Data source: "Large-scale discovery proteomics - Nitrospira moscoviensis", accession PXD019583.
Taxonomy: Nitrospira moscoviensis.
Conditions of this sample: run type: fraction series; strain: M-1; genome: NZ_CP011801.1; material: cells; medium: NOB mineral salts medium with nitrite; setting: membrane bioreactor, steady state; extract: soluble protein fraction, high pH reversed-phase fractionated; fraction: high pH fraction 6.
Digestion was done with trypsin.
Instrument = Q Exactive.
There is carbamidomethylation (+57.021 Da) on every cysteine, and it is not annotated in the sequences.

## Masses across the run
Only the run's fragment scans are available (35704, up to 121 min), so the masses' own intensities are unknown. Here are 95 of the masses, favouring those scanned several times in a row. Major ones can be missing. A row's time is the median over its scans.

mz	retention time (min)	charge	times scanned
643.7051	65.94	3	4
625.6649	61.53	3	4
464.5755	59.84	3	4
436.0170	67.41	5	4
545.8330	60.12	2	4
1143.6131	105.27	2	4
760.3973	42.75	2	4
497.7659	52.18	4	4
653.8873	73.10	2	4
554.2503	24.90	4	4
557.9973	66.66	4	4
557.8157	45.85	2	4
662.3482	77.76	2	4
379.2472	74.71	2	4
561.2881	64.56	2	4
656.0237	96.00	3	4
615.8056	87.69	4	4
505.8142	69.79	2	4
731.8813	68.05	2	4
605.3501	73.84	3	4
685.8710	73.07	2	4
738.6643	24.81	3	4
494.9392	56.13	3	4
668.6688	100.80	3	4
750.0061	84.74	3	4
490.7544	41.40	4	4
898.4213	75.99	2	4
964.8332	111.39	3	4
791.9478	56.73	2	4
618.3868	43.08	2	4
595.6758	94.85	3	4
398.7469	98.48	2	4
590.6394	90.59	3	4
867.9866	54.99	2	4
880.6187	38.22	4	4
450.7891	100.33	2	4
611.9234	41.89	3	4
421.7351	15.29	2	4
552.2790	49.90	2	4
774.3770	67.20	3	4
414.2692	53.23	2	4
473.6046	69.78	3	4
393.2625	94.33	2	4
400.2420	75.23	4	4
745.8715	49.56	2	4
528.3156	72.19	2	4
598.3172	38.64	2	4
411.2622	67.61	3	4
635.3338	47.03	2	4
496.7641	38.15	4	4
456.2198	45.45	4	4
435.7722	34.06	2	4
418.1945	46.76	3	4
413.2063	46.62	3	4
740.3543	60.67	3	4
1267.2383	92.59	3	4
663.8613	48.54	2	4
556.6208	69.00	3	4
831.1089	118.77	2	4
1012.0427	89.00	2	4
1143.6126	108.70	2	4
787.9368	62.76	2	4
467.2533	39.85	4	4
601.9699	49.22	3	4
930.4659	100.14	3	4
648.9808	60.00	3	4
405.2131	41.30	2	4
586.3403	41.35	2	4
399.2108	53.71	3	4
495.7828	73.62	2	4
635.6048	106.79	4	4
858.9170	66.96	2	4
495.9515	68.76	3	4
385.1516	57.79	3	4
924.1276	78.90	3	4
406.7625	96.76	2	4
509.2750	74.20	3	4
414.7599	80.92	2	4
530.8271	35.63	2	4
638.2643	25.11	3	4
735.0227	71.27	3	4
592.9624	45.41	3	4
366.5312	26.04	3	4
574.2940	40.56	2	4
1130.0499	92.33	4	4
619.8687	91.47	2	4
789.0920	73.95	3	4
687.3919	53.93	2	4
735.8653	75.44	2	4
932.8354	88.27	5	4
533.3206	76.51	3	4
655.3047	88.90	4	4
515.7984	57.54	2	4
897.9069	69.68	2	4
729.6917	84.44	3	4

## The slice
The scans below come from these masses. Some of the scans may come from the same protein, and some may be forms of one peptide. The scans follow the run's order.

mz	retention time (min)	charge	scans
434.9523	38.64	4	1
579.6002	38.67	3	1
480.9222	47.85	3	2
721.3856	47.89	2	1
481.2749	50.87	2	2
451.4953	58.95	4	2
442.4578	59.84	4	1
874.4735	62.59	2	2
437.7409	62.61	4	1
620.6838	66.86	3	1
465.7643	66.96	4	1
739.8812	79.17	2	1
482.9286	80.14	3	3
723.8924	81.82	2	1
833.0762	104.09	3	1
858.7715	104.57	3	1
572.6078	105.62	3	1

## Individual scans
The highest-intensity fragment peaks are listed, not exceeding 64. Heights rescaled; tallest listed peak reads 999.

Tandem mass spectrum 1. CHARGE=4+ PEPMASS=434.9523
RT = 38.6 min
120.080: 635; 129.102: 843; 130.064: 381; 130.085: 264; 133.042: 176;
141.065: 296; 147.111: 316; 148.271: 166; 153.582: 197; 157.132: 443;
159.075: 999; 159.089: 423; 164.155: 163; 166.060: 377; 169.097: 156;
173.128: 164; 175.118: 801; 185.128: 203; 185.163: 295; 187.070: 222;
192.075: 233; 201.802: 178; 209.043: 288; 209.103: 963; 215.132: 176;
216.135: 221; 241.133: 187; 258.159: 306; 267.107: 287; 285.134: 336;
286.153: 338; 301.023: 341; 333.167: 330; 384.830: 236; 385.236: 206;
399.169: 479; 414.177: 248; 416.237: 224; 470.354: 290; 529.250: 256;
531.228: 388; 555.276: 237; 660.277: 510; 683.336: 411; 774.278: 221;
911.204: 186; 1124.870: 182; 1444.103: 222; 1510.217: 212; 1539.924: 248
Sequence: DAAHWVIFHEHCSK
Reliability: good
Could also be: n/a
Protein: SnoaL-like domain-containing protein (NITMOv2_4337, A0A0K2GIC2)
Interpreted peaks: 120.080 -> F immonium, 129.102 -> y1-H2O, 130.085 -> y1-NH3, 133.042 -> C(cam) immonium, 147.111 -> y1, 159.075 -> a2, 159.089 -> W immonium, 187.070 -> b2, 216.135 -> y2-H2O, 399.169 -> y6^2, 414.177 -> int. FHE, 529.250 -> y8^2, 531.228 -> y4, 660.277 -> y5

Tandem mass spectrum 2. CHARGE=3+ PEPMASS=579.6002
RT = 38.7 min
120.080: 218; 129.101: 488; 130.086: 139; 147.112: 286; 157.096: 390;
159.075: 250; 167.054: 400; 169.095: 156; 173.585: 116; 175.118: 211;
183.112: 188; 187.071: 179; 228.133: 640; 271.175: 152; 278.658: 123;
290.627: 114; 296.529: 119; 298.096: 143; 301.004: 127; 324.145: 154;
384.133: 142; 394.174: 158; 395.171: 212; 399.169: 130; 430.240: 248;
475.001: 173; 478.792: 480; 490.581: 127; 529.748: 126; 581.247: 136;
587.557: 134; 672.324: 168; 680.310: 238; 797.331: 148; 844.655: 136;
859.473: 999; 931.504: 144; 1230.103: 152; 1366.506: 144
Same neutral mass as scan 1, at another charge and at about the same time. The peaks in common include scan 1's b2, y1 and y6^2.
Sequence: DAAHWVIFHEHCSK
Reliability: firm
Could also be: n/a
Protein: SnoaL-like domain-containing protein (NITMOv2_4337, A0A0K2GIC2)
Interpreted peaks: 120.080 -> F immonium, 129.101 -> y1-H2O, 130.086 -> y1-NH3, 147.112 -> y1, 159.075 -> a2, 187.071 -> b2, 394.174 -> y3, 395.171 -> b4, 399.169 -> y6^2, 581.247 -> b5, 672.324 -> b11^2, 680.310 -> b6, 797.331 -> y6

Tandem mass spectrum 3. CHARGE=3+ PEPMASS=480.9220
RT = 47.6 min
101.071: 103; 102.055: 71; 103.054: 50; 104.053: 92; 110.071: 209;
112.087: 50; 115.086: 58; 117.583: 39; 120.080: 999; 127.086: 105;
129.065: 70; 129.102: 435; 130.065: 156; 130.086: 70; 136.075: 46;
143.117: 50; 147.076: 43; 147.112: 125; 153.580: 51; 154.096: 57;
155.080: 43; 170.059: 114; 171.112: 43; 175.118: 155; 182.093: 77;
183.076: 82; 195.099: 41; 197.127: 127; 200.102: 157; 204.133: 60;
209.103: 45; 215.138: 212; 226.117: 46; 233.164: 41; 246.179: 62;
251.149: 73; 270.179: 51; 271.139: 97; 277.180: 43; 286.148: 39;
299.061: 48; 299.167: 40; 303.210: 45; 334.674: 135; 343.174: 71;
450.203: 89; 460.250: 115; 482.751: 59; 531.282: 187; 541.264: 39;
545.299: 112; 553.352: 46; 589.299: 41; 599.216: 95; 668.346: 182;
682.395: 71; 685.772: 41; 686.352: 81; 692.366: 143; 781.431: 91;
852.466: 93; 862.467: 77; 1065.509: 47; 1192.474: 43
Sequence: ELFAQAIHATSPR
Reliability: firm
Could also be: n/a
Protein: Sigma-54 dependent DNA-binding response regulator (NITMOv2_0987, A0A0K2G992)
Interpreted peaks: 101.071 -> Q immonium, 102.055 -> a1, 110.071 -> H immonium, 112.087 -> R-NH3 immonium, 120.080 -> F immonium, 175.118 -> y1, 215.138 -> a2, 271.139 -> int. AQA, 334.674 -> y6^2, 460.250 -> y4, 482.751 -> b9-NH3^2, 531.282 -> y5, 589.299 -> b5, 668.346 -> y6, 781.431 -> y7, 852.466 -> y8

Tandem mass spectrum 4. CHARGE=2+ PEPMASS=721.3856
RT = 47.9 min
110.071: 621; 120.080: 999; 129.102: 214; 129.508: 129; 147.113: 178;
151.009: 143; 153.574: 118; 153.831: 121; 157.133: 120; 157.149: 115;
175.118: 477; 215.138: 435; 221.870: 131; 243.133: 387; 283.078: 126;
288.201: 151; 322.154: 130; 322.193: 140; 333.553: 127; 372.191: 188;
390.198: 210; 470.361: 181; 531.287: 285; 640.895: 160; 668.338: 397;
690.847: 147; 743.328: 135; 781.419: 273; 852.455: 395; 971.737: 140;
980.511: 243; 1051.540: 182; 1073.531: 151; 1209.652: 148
Sequence: ELFAQAIHATSPR isolated at M+1
Reliability: firm
Could also be: n/a
Protein: Sigma-54 dependent DNA-binding response regulator (NITMOv2_0987, A0A0K2G992)
Interpreted peaks: 110.071 -> H immonium, 120.080 -> F immonium, 175.118 -> y1, 215.138 -> a2, 243.133 -> b2, 372.191 -> b3-H2O, 390.198 -> b3, 531.287 -> y5, 668.338 -> y6, 781.419 -> y7, 852.455 -> y8, 980.511 -> y9, 1051.540 -> y10

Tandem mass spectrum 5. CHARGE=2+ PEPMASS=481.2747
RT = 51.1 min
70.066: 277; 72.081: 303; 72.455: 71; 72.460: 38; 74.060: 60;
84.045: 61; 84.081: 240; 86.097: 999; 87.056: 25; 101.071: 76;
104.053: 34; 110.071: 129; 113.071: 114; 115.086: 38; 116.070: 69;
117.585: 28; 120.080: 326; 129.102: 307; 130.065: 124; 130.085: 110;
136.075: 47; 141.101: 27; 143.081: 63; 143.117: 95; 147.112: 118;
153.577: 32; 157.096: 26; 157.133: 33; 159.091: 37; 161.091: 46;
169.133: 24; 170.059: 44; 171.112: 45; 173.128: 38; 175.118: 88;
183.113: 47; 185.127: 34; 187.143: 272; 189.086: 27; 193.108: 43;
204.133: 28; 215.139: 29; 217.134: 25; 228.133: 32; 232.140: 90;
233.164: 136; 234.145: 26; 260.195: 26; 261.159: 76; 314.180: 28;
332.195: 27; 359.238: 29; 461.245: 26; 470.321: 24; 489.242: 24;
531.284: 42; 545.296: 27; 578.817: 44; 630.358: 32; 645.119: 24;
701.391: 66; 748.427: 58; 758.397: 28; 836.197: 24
Sequence: FLAVLADGR
Reliability: firm
Could also be: n/a
Protein: DNA polymerase III subunit delta' (holB, A0A0K2GFV6)
Interpreted peaks: 72.081 -> V immonium, 86.097 -> L/I immonium, 120.080 -> F immonium, 175.118 -> y1, 232.140 -> y2, 233.164 -> a2, 261.159 -> b2, 332.195 -> b3, 531.284 -> y5, 630.358 -> y6, 701.391 -> y7

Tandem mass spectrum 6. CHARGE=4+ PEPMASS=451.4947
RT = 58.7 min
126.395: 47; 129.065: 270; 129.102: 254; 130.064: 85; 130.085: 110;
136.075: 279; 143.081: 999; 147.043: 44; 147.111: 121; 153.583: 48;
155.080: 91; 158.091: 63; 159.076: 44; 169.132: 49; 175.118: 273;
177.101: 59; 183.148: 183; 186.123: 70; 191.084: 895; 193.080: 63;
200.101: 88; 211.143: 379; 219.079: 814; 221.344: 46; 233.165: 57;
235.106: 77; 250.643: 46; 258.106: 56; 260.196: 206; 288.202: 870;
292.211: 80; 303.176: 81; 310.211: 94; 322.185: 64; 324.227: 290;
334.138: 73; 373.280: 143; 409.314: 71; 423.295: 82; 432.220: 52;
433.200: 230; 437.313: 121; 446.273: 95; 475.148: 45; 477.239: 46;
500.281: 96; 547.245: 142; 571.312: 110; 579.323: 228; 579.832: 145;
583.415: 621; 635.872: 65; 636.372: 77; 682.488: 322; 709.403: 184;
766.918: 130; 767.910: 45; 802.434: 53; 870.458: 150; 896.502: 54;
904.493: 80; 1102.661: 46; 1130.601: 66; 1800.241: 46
Sequence: AGAADFLPRPVHAPDLR
Reliability: firm
Could also be: n/a
Protein: Sigma-54 dependent DNA-binding response regulator (NITMOv2_0987, A0A0K2G992)
Interpreted peaks: 129.065 -> b2, 158.091 -> y1-NH3, 175.118 -> y1, 200.101 -> b3, 250.643 -> y4^2, 258.106 -> int. AAD, 288.202 -> y2, 334.138 -> int. ADF, 500.281 -> y4, 571.312 -> y5, 579.323 -> y10^2, 635.872 -> y11^2, 636.372 -> y11^2 isotope, 709.403 -> y12^2, 766.918 -> y13^2, 802.434 -> y14^2, 904.493 -> y8

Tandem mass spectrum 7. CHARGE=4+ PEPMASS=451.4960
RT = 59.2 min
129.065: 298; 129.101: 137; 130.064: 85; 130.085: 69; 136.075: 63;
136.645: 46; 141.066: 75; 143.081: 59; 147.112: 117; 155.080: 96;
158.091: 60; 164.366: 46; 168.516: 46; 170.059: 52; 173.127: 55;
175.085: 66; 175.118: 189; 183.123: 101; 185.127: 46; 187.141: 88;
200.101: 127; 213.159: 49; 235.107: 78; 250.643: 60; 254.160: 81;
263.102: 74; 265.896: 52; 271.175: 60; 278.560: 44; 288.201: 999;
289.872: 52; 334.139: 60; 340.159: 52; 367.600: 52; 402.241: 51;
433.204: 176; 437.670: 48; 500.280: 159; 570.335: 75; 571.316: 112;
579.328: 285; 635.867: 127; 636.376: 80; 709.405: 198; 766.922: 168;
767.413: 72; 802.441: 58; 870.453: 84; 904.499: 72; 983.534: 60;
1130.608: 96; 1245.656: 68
Same precursor as scan 6 and at about the same time. Shared peaks include scan 6's y4^2, y5, y8, y10^2, y11^2, y12^2, y13^2 and y14^2.
Sequence: AGAADFLPRPVHAPDLR
Reliability: firm
Could also be: n/a
Protein: Sigma-54 dependent DNA-binding response regulator (NITMOv2_0987, A0A0K2G992)
Interpreted peaks: 129.065 -> b2, 143.081 -> int. AA, 158.091 -> y1-NH3, 175.118 -> y1, 200.101 -> b3, 235.107 -> int. DF-CO, 250.643 -> y4^2, 254.160 -> int. PR, 263.102 -> int. DF, 271.175 -> y2-NH3, 288.201 -> y2, 334.139 -> int. ADF, 500.280 -> y4, 571.316 -> y5, 579.328 -> y10^2, 635.867 -> y11^2, 709.405 -> y12^2, 766.922 -> y13^2, 802.441 -> y14^2, 904.499 -> y8

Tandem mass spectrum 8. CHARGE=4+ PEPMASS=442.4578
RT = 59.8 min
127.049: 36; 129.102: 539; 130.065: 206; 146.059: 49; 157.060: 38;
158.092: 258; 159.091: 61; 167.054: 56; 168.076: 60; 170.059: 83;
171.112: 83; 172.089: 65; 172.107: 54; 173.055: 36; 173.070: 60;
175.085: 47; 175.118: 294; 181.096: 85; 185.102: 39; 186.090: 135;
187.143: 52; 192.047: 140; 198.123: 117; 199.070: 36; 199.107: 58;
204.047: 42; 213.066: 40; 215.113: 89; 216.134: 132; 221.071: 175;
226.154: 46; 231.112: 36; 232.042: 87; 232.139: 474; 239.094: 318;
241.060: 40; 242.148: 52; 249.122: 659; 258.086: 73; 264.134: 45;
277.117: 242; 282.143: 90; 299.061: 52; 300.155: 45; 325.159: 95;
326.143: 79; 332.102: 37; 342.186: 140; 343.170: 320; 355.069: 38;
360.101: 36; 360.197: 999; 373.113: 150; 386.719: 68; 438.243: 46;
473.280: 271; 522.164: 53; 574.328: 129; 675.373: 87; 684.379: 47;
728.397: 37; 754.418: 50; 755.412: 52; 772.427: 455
Sequence: ADRELDAM[Oxidation]KLSCEGR
Reliability: good
Could also be: n/a
Protein: Urease accessory protein UreF (ureF, A0A0K2G9Z2)
Interpreted peaks: 158.092 -> y1-NH3, 172.089 -> b3^2, 175.118 -> y1, 181.096 -> y3^2, 215.113 -> y2-NH3, 232.139 -> y2, 300.155 -> int. LDA, 325.159 -> b3-H2O, 326.143 -> b3-NH3, 343.170 -> b3

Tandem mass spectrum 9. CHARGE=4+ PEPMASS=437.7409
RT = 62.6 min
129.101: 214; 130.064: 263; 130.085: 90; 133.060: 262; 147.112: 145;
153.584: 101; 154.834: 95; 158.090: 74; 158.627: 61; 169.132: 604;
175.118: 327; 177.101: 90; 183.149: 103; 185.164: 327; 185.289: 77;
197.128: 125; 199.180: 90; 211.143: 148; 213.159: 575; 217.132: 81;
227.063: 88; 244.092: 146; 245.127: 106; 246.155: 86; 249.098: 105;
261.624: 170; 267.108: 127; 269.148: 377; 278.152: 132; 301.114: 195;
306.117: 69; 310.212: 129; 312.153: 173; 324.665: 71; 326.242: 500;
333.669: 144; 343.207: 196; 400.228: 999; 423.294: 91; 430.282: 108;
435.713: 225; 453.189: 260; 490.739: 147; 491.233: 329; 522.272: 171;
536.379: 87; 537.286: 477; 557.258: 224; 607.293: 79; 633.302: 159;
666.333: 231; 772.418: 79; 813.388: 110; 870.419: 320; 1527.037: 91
Sequence: LVILPVDQGFEHGPAR
Reliability: firm
Could also be: n/a
Protein: fructose-bisphosphate aldolase (fbaB, A0A0K2GFX6)
Interpreted peaks: 158.090 -> y1-NH3, 169.132 -> int. PV-CO, 175.118 -> y1, 183.149 -> int. LP-CO, 185.164 -> a2, 197.128 -> int. PV, 211.143 -> int. LP, 213.159 -> b2, 244.092 -> int. DQ, 246.155 -> y2, 249.098 -> int. EH-H2O, 267.108 -> int. EH, 269.148 -> y5^2, 301.114 -> int. DQG, 310.212 -> int. LPV, 312.153 -> int. PVD, 324.665 -> y6-H2O^2, 326.242 -> b3, 333.669 -> y6^2, 343.207 -> y3, 400.228 -> y4, 423.294 -> int. VILP, 435.713 -> y8^2, 490.739 -> y9-H2O^2, 491.233 -> y9-NH3^2, 536.379 -> b5, 537.286 -> y5, 557.258 -> y10^2, 666.333 -> y6, 813.388 -> y7, 870.419 -> y8

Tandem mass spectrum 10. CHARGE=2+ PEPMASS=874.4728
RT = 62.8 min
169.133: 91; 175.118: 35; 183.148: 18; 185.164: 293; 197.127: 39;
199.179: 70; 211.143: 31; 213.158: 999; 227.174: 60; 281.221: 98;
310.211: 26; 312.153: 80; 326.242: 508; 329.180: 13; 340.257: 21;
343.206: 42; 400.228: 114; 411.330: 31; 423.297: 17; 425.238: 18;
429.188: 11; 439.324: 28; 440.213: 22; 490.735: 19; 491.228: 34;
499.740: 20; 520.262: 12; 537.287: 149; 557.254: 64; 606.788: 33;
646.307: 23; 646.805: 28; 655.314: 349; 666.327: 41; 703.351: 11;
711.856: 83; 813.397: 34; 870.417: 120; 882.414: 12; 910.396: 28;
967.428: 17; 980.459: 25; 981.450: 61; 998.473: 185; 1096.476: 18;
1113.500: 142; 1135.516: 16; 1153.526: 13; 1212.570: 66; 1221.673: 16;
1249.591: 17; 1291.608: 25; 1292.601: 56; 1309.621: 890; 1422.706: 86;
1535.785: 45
The same neutral mass as scan 9, in a different charge state and at about the same time. Shared peaks include that scan's y1, y3, y4, y5, y6, y7, y8 and y10^2.
Sequence: LVILPVDQGFEHGPAR
Reliability: firm
Could also be: n/a
Protein: fructose-bisphosphate aldolase (fbaB, A0A0K2GFX6)
Interpreted peaks: 169.133 -> int. PV-CO, 175.118 -> y1, 183.148 -> int. LP-CO, 185.164 -> a2, 197.127 -> int. PV, 199.179 -> int. IL-CO, 211.143 -> int. LP, 213.158 -> b2, 227.174 -> int. IL, 310.211 -> int. LPV, 312.153 -> int. PVD, 326.242 -> b3, 343.206 -> y3, 400.228 -> y4, 411.330 -> a4, 423.297 -> int. VILP, 425.238 -> int. LPVD, 439.324 -> b4, 440.213 -> int. PVDQ, 490.735 -> y9-H2O^2, 491.228 -> y9-NH3^2, 499.740 -> y9^2, 520.262 -> y5-NH3, 537.287 -> y5, 557.254 -> y10^2, 606.788 -> y11^2, 646.307 -> y12-H2O^2, 646.805 -> y12-NH3^2, 655.314 -> y12^2, 666.327 -> y6, 711.856 -> y13^2, 813.397 -> y7, 870.417 -> y8, 980.459 -> y9-H2O, 981.450 -> y9-NH3, 998.473 -> y9, 1096.476 -> y10-NH3, 1113.500 -> y10, 1212.570 -> y11, 1291.608 -> y12-H2O, 1292.601 -> y12-NH3, 1309.621 -> y12, 1422.706 -> y13, 1535.785 -> y14

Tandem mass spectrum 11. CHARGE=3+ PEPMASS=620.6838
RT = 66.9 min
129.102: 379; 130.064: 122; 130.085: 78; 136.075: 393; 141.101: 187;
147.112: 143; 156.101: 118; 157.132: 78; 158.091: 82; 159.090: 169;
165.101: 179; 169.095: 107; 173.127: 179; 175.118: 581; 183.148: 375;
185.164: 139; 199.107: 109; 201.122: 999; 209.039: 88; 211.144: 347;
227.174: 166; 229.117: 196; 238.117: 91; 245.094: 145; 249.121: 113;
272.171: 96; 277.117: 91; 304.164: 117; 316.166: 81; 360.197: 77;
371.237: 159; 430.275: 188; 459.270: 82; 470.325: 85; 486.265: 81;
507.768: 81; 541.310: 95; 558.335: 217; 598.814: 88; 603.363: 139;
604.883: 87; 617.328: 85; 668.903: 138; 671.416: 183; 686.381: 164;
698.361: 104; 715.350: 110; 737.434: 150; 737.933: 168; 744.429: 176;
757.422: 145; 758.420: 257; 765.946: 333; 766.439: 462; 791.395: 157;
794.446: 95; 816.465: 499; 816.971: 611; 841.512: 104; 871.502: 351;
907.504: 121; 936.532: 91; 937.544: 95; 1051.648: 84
Sequence: DITGHERPIGILQAALR
Reliability: firm
Could also be: n/a
Protein: DNA polymerase III subunit delta' (holB, A0A0K2GFV6)
Interpreted peaks: 158.091 -> y1-NH3, 175.118 -> y1, 201.122 -> a2, 229.117 -> b2, 430.275 -> y4, 541.310 -> y5-NH3, 558.335 -> y5, 668.903 -> y12^2, 671.416 -> y6, 737.434 -> y13^2, 737.933 -> y13^2 isotope, 757.422 -> y14-NH3^2, 765.946 -> y14^2, 816.465 -> y15^2, 816.971 -> y15^2 isotope, 841.512 -> y8, 1051.648 -> y10

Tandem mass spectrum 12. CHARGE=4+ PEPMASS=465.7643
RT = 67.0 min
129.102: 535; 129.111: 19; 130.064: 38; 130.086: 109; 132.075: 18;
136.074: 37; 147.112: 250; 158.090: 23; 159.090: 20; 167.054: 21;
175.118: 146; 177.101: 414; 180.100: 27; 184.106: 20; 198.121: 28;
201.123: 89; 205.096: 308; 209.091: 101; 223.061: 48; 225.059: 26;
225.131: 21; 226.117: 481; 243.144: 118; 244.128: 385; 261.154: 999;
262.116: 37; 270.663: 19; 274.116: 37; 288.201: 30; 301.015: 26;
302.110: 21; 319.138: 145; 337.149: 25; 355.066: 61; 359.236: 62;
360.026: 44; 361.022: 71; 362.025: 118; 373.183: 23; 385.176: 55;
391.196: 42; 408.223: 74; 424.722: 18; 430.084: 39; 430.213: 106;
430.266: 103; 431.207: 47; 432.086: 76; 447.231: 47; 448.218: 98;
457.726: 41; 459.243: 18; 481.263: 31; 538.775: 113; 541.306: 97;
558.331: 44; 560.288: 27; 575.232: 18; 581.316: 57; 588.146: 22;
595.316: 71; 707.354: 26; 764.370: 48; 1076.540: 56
Sequence: DITGHERPIGILQAALR
Reliability: good
Could also be: n/a
Protein: DNA polymerase III subunit delta' (holB, A0A0K2GFV6)
Interpreted peaks: 158.090 -> y1-NH3, 175.118 -> y1, 201.123 -> a2, 288.201 -> y2, 359.236 -> y3, 538.775 -> b10^2, 541.306 -> y5-NH3, 558.331 -> y5, 595.316 -> b11^2, 1076.540 -> b10

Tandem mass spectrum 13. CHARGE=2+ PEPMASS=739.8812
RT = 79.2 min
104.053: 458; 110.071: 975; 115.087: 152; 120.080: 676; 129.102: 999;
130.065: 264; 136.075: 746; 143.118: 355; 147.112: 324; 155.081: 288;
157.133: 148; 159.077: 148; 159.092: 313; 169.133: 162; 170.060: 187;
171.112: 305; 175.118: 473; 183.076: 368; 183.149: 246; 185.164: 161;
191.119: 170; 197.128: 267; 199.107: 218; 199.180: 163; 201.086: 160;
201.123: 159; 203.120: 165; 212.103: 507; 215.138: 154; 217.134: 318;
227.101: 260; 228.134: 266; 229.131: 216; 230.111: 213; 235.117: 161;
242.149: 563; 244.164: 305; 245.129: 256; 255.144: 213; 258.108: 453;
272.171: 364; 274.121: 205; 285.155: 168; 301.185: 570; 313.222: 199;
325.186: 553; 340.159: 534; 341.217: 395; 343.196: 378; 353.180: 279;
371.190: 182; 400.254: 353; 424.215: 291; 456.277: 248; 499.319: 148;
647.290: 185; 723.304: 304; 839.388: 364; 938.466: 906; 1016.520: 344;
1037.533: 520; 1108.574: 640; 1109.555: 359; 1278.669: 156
Sequence: EAGLAVVVW[Dioxidation]SYPR
Reliability: good
Could also be: n/a
Protein: fructose-bisphosphate aldolase (fbaB, A0A0K2GFX6)
Interpreted peaks: 136.075 -> Y immonium, 159.092 -> W immonium, 175.118 -> y1, 183.076 -> b2-H2O, 201.086 -> b2, 230.111 -> a3, 242.149 -> int. AGL, 255.144 -> y2-NH3, 258.108 -> b3, 272.171 -> y2, 341.217 -> int. GLAV, 343.196 -> a4, 353.180 -> b4-H2O, 371.190 -> b4, 424.215 -> b5-H2O, 723.304 -> y5-NH3, 839.388 -> y6, 938.466 -> y7, 1037.533 -> y8, 1108.574 -> y9, 1278.669 -> y11

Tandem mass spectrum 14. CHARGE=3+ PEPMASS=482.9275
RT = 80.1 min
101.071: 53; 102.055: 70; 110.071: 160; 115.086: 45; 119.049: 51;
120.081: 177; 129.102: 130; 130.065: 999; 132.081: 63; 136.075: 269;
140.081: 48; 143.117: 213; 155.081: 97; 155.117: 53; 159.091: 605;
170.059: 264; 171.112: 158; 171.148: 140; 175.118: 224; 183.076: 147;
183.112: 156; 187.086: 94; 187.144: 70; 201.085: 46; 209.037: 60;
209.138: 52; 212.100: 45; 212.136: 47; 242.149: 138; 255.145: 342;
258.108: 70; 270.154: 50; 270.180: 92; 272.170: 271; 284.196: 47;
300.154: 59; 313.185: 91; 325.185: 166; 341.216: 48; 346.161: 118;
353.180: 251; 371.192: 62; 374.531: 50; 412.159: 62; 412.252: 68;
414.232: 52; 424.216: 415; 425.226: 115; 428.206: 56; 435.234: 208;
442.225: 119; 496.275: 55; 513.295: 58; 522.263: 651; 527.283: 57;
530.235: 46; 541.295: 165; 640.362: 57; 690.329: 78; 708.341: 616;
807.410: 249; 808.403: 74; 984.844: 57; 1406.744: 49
Against scan 13, the neutral mass is about 31.99 Da lighter. The peaks in common include scan 13's b2, b3, b4, y1 and y2. Shifted by that mass: that scan's y6 to 807.410.
Sequence: EAGLAVVVWSYPR
Reliability: firm
Could also be: n/a
Protein: fructose-bisphosphate aldolase (fbaB, A0A0K2GFX6)
Interpreted peaks: 102.055 -> a1, 136.075 -> Y immonium, 143.117 -> int. GL-CO, 159.091 -> W immonium, 171.112 -> int. GL, 175.118 -> y1, 183.076 -> b2-H2O, 201.085 -> b2, 242.149 -> int. AGL, 255.145 -> y2-NH3, 258.108 -> b3, 270.180 -> int. AVV, 272.170 -> y2, 284.196 -> int. LAV, 313.185 -> int. AGLA, 341.216 -> int. GLAV, 346.161 -> y5-NH3^2, 353.180 -> b4-H2O, 371.192 -> b4, 414.232 -> a5, 424.216 -> b5-H2O, 435.234 -> y3, 442.225 -> b5, 522.263 -> y4, 541.295 -> b6, 640.362 -> b7, 690.329 -> y5-H2O, 708.341 -> y5, 807.410 -> y6

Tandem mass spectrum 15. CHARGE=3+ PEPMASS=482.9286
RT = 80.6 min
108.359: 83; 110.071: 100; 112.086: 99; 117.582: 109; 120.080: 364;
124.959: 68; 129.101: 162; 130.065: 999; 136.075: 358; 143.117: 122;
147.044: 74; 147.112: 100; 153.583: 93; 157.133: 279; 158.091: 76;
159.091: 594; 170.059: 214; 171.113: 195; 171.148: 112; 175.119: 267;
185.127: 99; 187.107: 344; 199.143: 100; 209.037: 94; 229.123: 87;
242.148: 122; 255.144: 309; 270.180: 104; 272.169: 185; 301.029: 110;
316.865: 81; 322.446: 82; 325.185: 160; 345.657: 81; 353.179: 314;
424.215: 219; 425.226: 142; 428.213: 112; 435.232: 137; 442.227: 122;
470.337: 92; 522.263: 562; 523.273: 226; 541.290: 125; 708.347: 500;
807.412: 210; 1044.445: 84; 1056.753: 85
The same precursor as scan 14 and at about the same time. The peaks in common include that scan's b5, b6, y1, y2, y3, y4, y5 and y6.
Sequence: EAGLAVVVWSYPR
Reliability: firm
Could also be: n/a
Protein: fructose-bisphosphate aldolase (fbaB, A0A0K2GFX6)
Interpreted peaks: 112.086 -> R-NH3 immonium, 136.075 -> Y immonium, 143.117 -> int. GL-CO, 157.133 -> int. LA-CO, 158.091 -> y1-NH3, 159.091 -> W immonium, 171.113 -> int. GL, 171.148 -> int. VV-CO, 175.119 -> y1, 185.127 -> int. LA, 199.143 -> int. VV, 242.148 -> int. AGL, 255.144 -> y2-NH3, 270.180 -> int. AVV, 272.169 -> y2, 353.179 -> b4-H2O, 424.215 -> b5-H2O, 435.232 -> y3, 442.227 -> b5, 522.263 -> y4, 541.290 -> b6, 708.347 -> y5, 807.412 -> y6

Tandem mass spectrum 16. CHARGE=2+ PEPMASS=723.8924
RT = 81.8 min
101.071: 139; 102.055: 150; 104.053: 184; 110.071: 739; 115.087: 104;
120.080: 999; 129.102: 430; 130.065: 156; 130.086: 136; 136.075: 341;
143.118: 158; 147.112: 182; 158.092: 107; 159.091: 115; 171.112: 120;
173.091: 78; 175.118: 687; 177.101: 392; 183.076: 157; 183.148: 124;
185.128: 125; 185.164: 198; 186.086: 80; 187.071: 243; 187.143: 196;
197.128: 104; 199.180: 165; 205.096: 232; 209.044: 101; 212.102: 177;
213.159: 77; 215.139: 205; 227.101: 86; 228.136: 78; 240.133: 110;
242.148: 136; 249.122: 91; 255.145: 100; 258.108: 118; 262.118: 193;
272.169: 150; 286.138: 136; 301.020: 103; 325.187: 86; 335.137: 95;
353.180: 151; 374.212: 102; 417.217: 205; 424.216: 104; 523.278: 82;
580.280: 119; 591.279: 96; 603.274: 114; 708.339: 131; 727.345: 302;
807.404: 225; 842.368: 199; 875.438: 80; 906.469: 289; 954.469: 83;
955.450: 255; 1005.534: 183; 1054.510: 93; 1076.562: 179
Same neutral mass as scan 15, at another charge. Shared peaks include scan 15's y1, y2, y5 and y6.
Sequence: EAGLAVVVWSYPR
Reliability: good
Could also be: n/a
Protein: fructose-bisphosphate aldolase (fbaB, A0A0K2GFX6)
Interpreted peaks: 102.055 -> a1, 136.075 -> Y immonium, 158.092 -> y1-NH3, 159.091 -> W immonium, 173.091 -> a2, 175.118 -> y1, 183.076 -> b2-H2O, 242.148 -> int. AGL, 255.145 -> y2-NH3, 258.108 -> b3, 272.169 -> y2, 353.180 -> b4-H2O, 417.217 -> y3-H2O, 424.216 -> b5-H2O, 523.278 -> b6-H2O, 708.339 -> y5, 807.404 -> y6, 906.469 -> y7, 1005.534 -> y8, 1076.562 -> y9

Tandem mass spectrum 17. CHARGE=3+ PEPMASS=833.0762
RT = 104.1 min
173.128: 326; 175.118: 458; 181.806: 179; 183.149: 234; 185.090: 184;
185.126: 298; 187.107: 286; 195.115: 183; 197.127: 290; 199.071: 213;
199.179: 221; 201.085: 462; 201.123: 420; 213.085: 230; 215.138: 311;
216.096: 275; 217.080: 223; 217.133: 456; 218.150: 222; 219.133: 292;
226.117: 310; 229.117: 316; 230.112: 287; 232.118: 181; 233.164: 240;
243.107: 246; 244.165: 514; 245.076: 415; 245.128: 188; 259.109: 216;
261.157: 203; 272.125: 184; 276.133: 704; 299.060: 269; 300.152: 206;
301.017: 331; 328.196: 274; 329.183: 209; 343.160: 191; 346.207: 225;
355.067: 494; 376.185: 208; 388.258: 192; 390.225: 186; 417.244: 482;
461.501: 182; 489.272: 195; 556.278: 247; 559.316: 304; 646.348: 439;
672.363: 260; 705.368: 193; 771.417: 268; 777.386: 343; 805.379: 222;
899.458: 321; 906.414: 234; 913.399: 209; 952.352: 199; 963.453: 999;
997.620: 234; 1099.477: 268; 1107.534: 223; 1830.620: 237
Sequence: FQLAEGGTLFLDEIGEMSAAAQAK
Reliability: good
Could also be: n/a
Protein: Sigma-54 dependent DNA-binding response regulator (NITMOv2_0987, A0A0K2G992)
Interpreted peaks: 201.123 -> y2-NH3, 216.096 -> int. GGT, 218.150 -> y2, 230.112 -> int. SAA, 259.109 -> b2-NH3, 276.133 -> b2, 300.152 -> int. EIG, 328.196 -> y3-H2O, 329.183 -> y3-NH3, 346.207 -> y3, 376.185 -> int. FLD, 417.244 -> y4, 489.272 -> int. LFLD, 559.316 -> y6, 646.348 -> y7, 777.386 -> y8, 899.458 -> b9-H2O, 963.453 -> y10

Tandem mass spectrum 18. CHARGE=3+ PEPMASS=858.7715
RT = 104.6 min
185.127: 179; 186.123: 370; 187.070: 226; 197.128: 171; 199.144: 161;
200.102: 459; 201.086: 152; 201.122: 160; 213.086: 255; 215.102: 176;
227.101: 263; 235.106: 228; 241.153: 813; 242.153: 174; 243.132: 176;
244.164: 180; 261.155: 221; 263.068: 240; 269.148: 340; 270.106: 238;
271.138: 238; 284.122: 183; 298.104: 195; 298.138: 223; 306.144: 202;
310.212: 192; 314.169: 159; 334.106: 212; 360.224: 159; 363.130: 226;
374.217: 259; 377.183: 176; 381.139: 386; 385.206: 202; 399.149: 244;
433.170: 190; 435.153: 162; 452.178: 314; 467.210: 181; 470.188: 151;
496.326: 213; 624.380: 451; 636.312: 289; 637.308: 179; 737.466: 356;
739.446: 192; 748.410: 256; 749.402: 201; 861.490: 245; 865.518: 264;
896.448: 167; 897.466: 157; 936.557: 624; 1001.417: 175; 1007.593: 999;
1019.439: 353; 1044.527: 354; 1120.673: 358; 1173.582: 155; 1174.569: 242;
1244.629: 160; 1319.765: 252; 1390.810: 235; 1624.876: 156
Sequence: EGETAM[Oxidation]DVVAYAAQIAAQLGAHVIK isolated at M+2
Reliability: good
Could also be: n/a
Protein: fructose-bisphosphate aldolase (fbaB, A0A0K2GFX6)
Interpreted peaks: 187.070 -> b2, 271.138 -> int. AAQ, 298.104 -> b3-H2O, 306.144 -> int. AYA, 314.169 -> int. DVV, 334.106 -> int. AM[Oxidation]D, 385.206 -> int. DVVA, 399.149 -> b4-H2O, 433.170 -> int. AM[Oxidation]DV, 435.153 -> int. TAM[Oxidation]D, 470.188 -> b5-H2O, 496.326 -> y4, 624.380 -> y6, 737.466 -> y7, 865.518 -> y8, 936.557 -> y9, 1001.417 -> b10-H2O, 1007.593 -> y10, 1019.439 -> b10, 1120.673 -> y11, 1319.765 -> y13, 1390.810 -> y14

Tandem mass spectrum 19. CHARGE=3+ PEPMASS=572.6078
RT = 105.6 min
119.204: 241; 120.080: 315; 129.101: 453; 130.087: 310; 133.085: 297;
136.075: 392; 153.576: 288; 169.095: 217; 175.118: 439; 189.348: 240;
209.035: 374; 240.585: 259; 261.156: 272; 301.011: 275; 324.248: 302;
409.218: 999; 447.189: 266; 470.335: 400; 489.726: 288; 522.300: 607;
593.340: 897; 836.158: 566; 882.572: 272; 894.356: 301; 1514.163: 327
Sequence: none found

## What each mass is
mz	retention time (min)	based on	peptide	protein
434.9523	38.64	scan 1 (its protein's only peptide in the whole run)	DAAHWVIFHEHCSK	SnoaL-like domain-containing protein (A0A0K2GIC2) (rests on one peptide)
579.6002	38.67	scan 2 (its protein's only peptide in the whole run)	DAAHWVIFHEHCSK	SnoaL-like domain-containing protein (A0A0K2GIC2) (rests on one peptide)
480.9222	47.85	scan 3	ELFAQAIHATSPR	Sigma-54 dependent DNA-binding response regulator (A0A0K2G992)
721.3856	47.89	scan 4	ELFAQAIHATSPR isolated at M+1	Sigma-54 dependent DNA-binding response regulator (A0A0K2G992)
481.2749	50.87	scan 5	FLAVLADGR	holB
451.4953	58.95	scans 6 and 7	AGAADFLPRPVHAPDLR	Sigma-54 dependent DNA-binding response regulator (A0A0K2G992)
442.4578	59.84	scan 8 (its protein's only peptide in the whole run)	ADRELDAM[Oxidation]KLSCEGR	ureF (rests on one peptide)
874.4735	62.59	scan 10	LVILPVDQGFEHGPAR	fbaB
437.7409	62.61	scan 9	LVILPVDQGFEHGPAR	fbaB
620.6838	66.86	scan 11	DITGHERPIGILQAALR	holB
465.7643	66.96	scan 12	DITGHERPIGILQAALR	holB
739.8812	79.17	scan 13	EAGLAVVVW[Dioxidation]SYPR	fbaB
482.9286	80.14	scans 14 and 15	EAGLAVVVWSYPR	fbaB
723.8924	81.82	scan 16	EAGLAVVVWSYPR	fbaB
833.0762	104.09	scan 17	FQLAEGGTLFLDEIGEMSAAAQAK	Sigma-54 dependent DNA-binding response regulator (A0A0K2G992)
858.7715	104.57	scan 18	EGETAM[Oxidation]DVVAYAAQIAAQLGAHVIK isolated at M+2	fbaB
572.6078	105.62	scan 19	unassigned	-

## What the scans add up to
- Scans 3, 4, 6, 7 and 17: 3 peptides of Sigma-54 dependent DNA-binding response regulator (NITMOv2_0987, A0A0K2G992). These scans cover residues 92-108, 169-181 and 222-245 of its 446 residues.
- Scans 5, 11 and 12: 2 peptides of DNA polymerase III subunit delta' (holB, A0A0K2GFV6). These scans cover residues 27-43 and 218-226 of its 364 residues.
- Scans 9, 10, 13, 14, 15, 16 and 18: 3 peptides of fructose-bisphosphate aldolase (fbaB, A0A0K2GFX6). These scans cover residues 38-53, 161-173 and 180-204 of its 307 residues.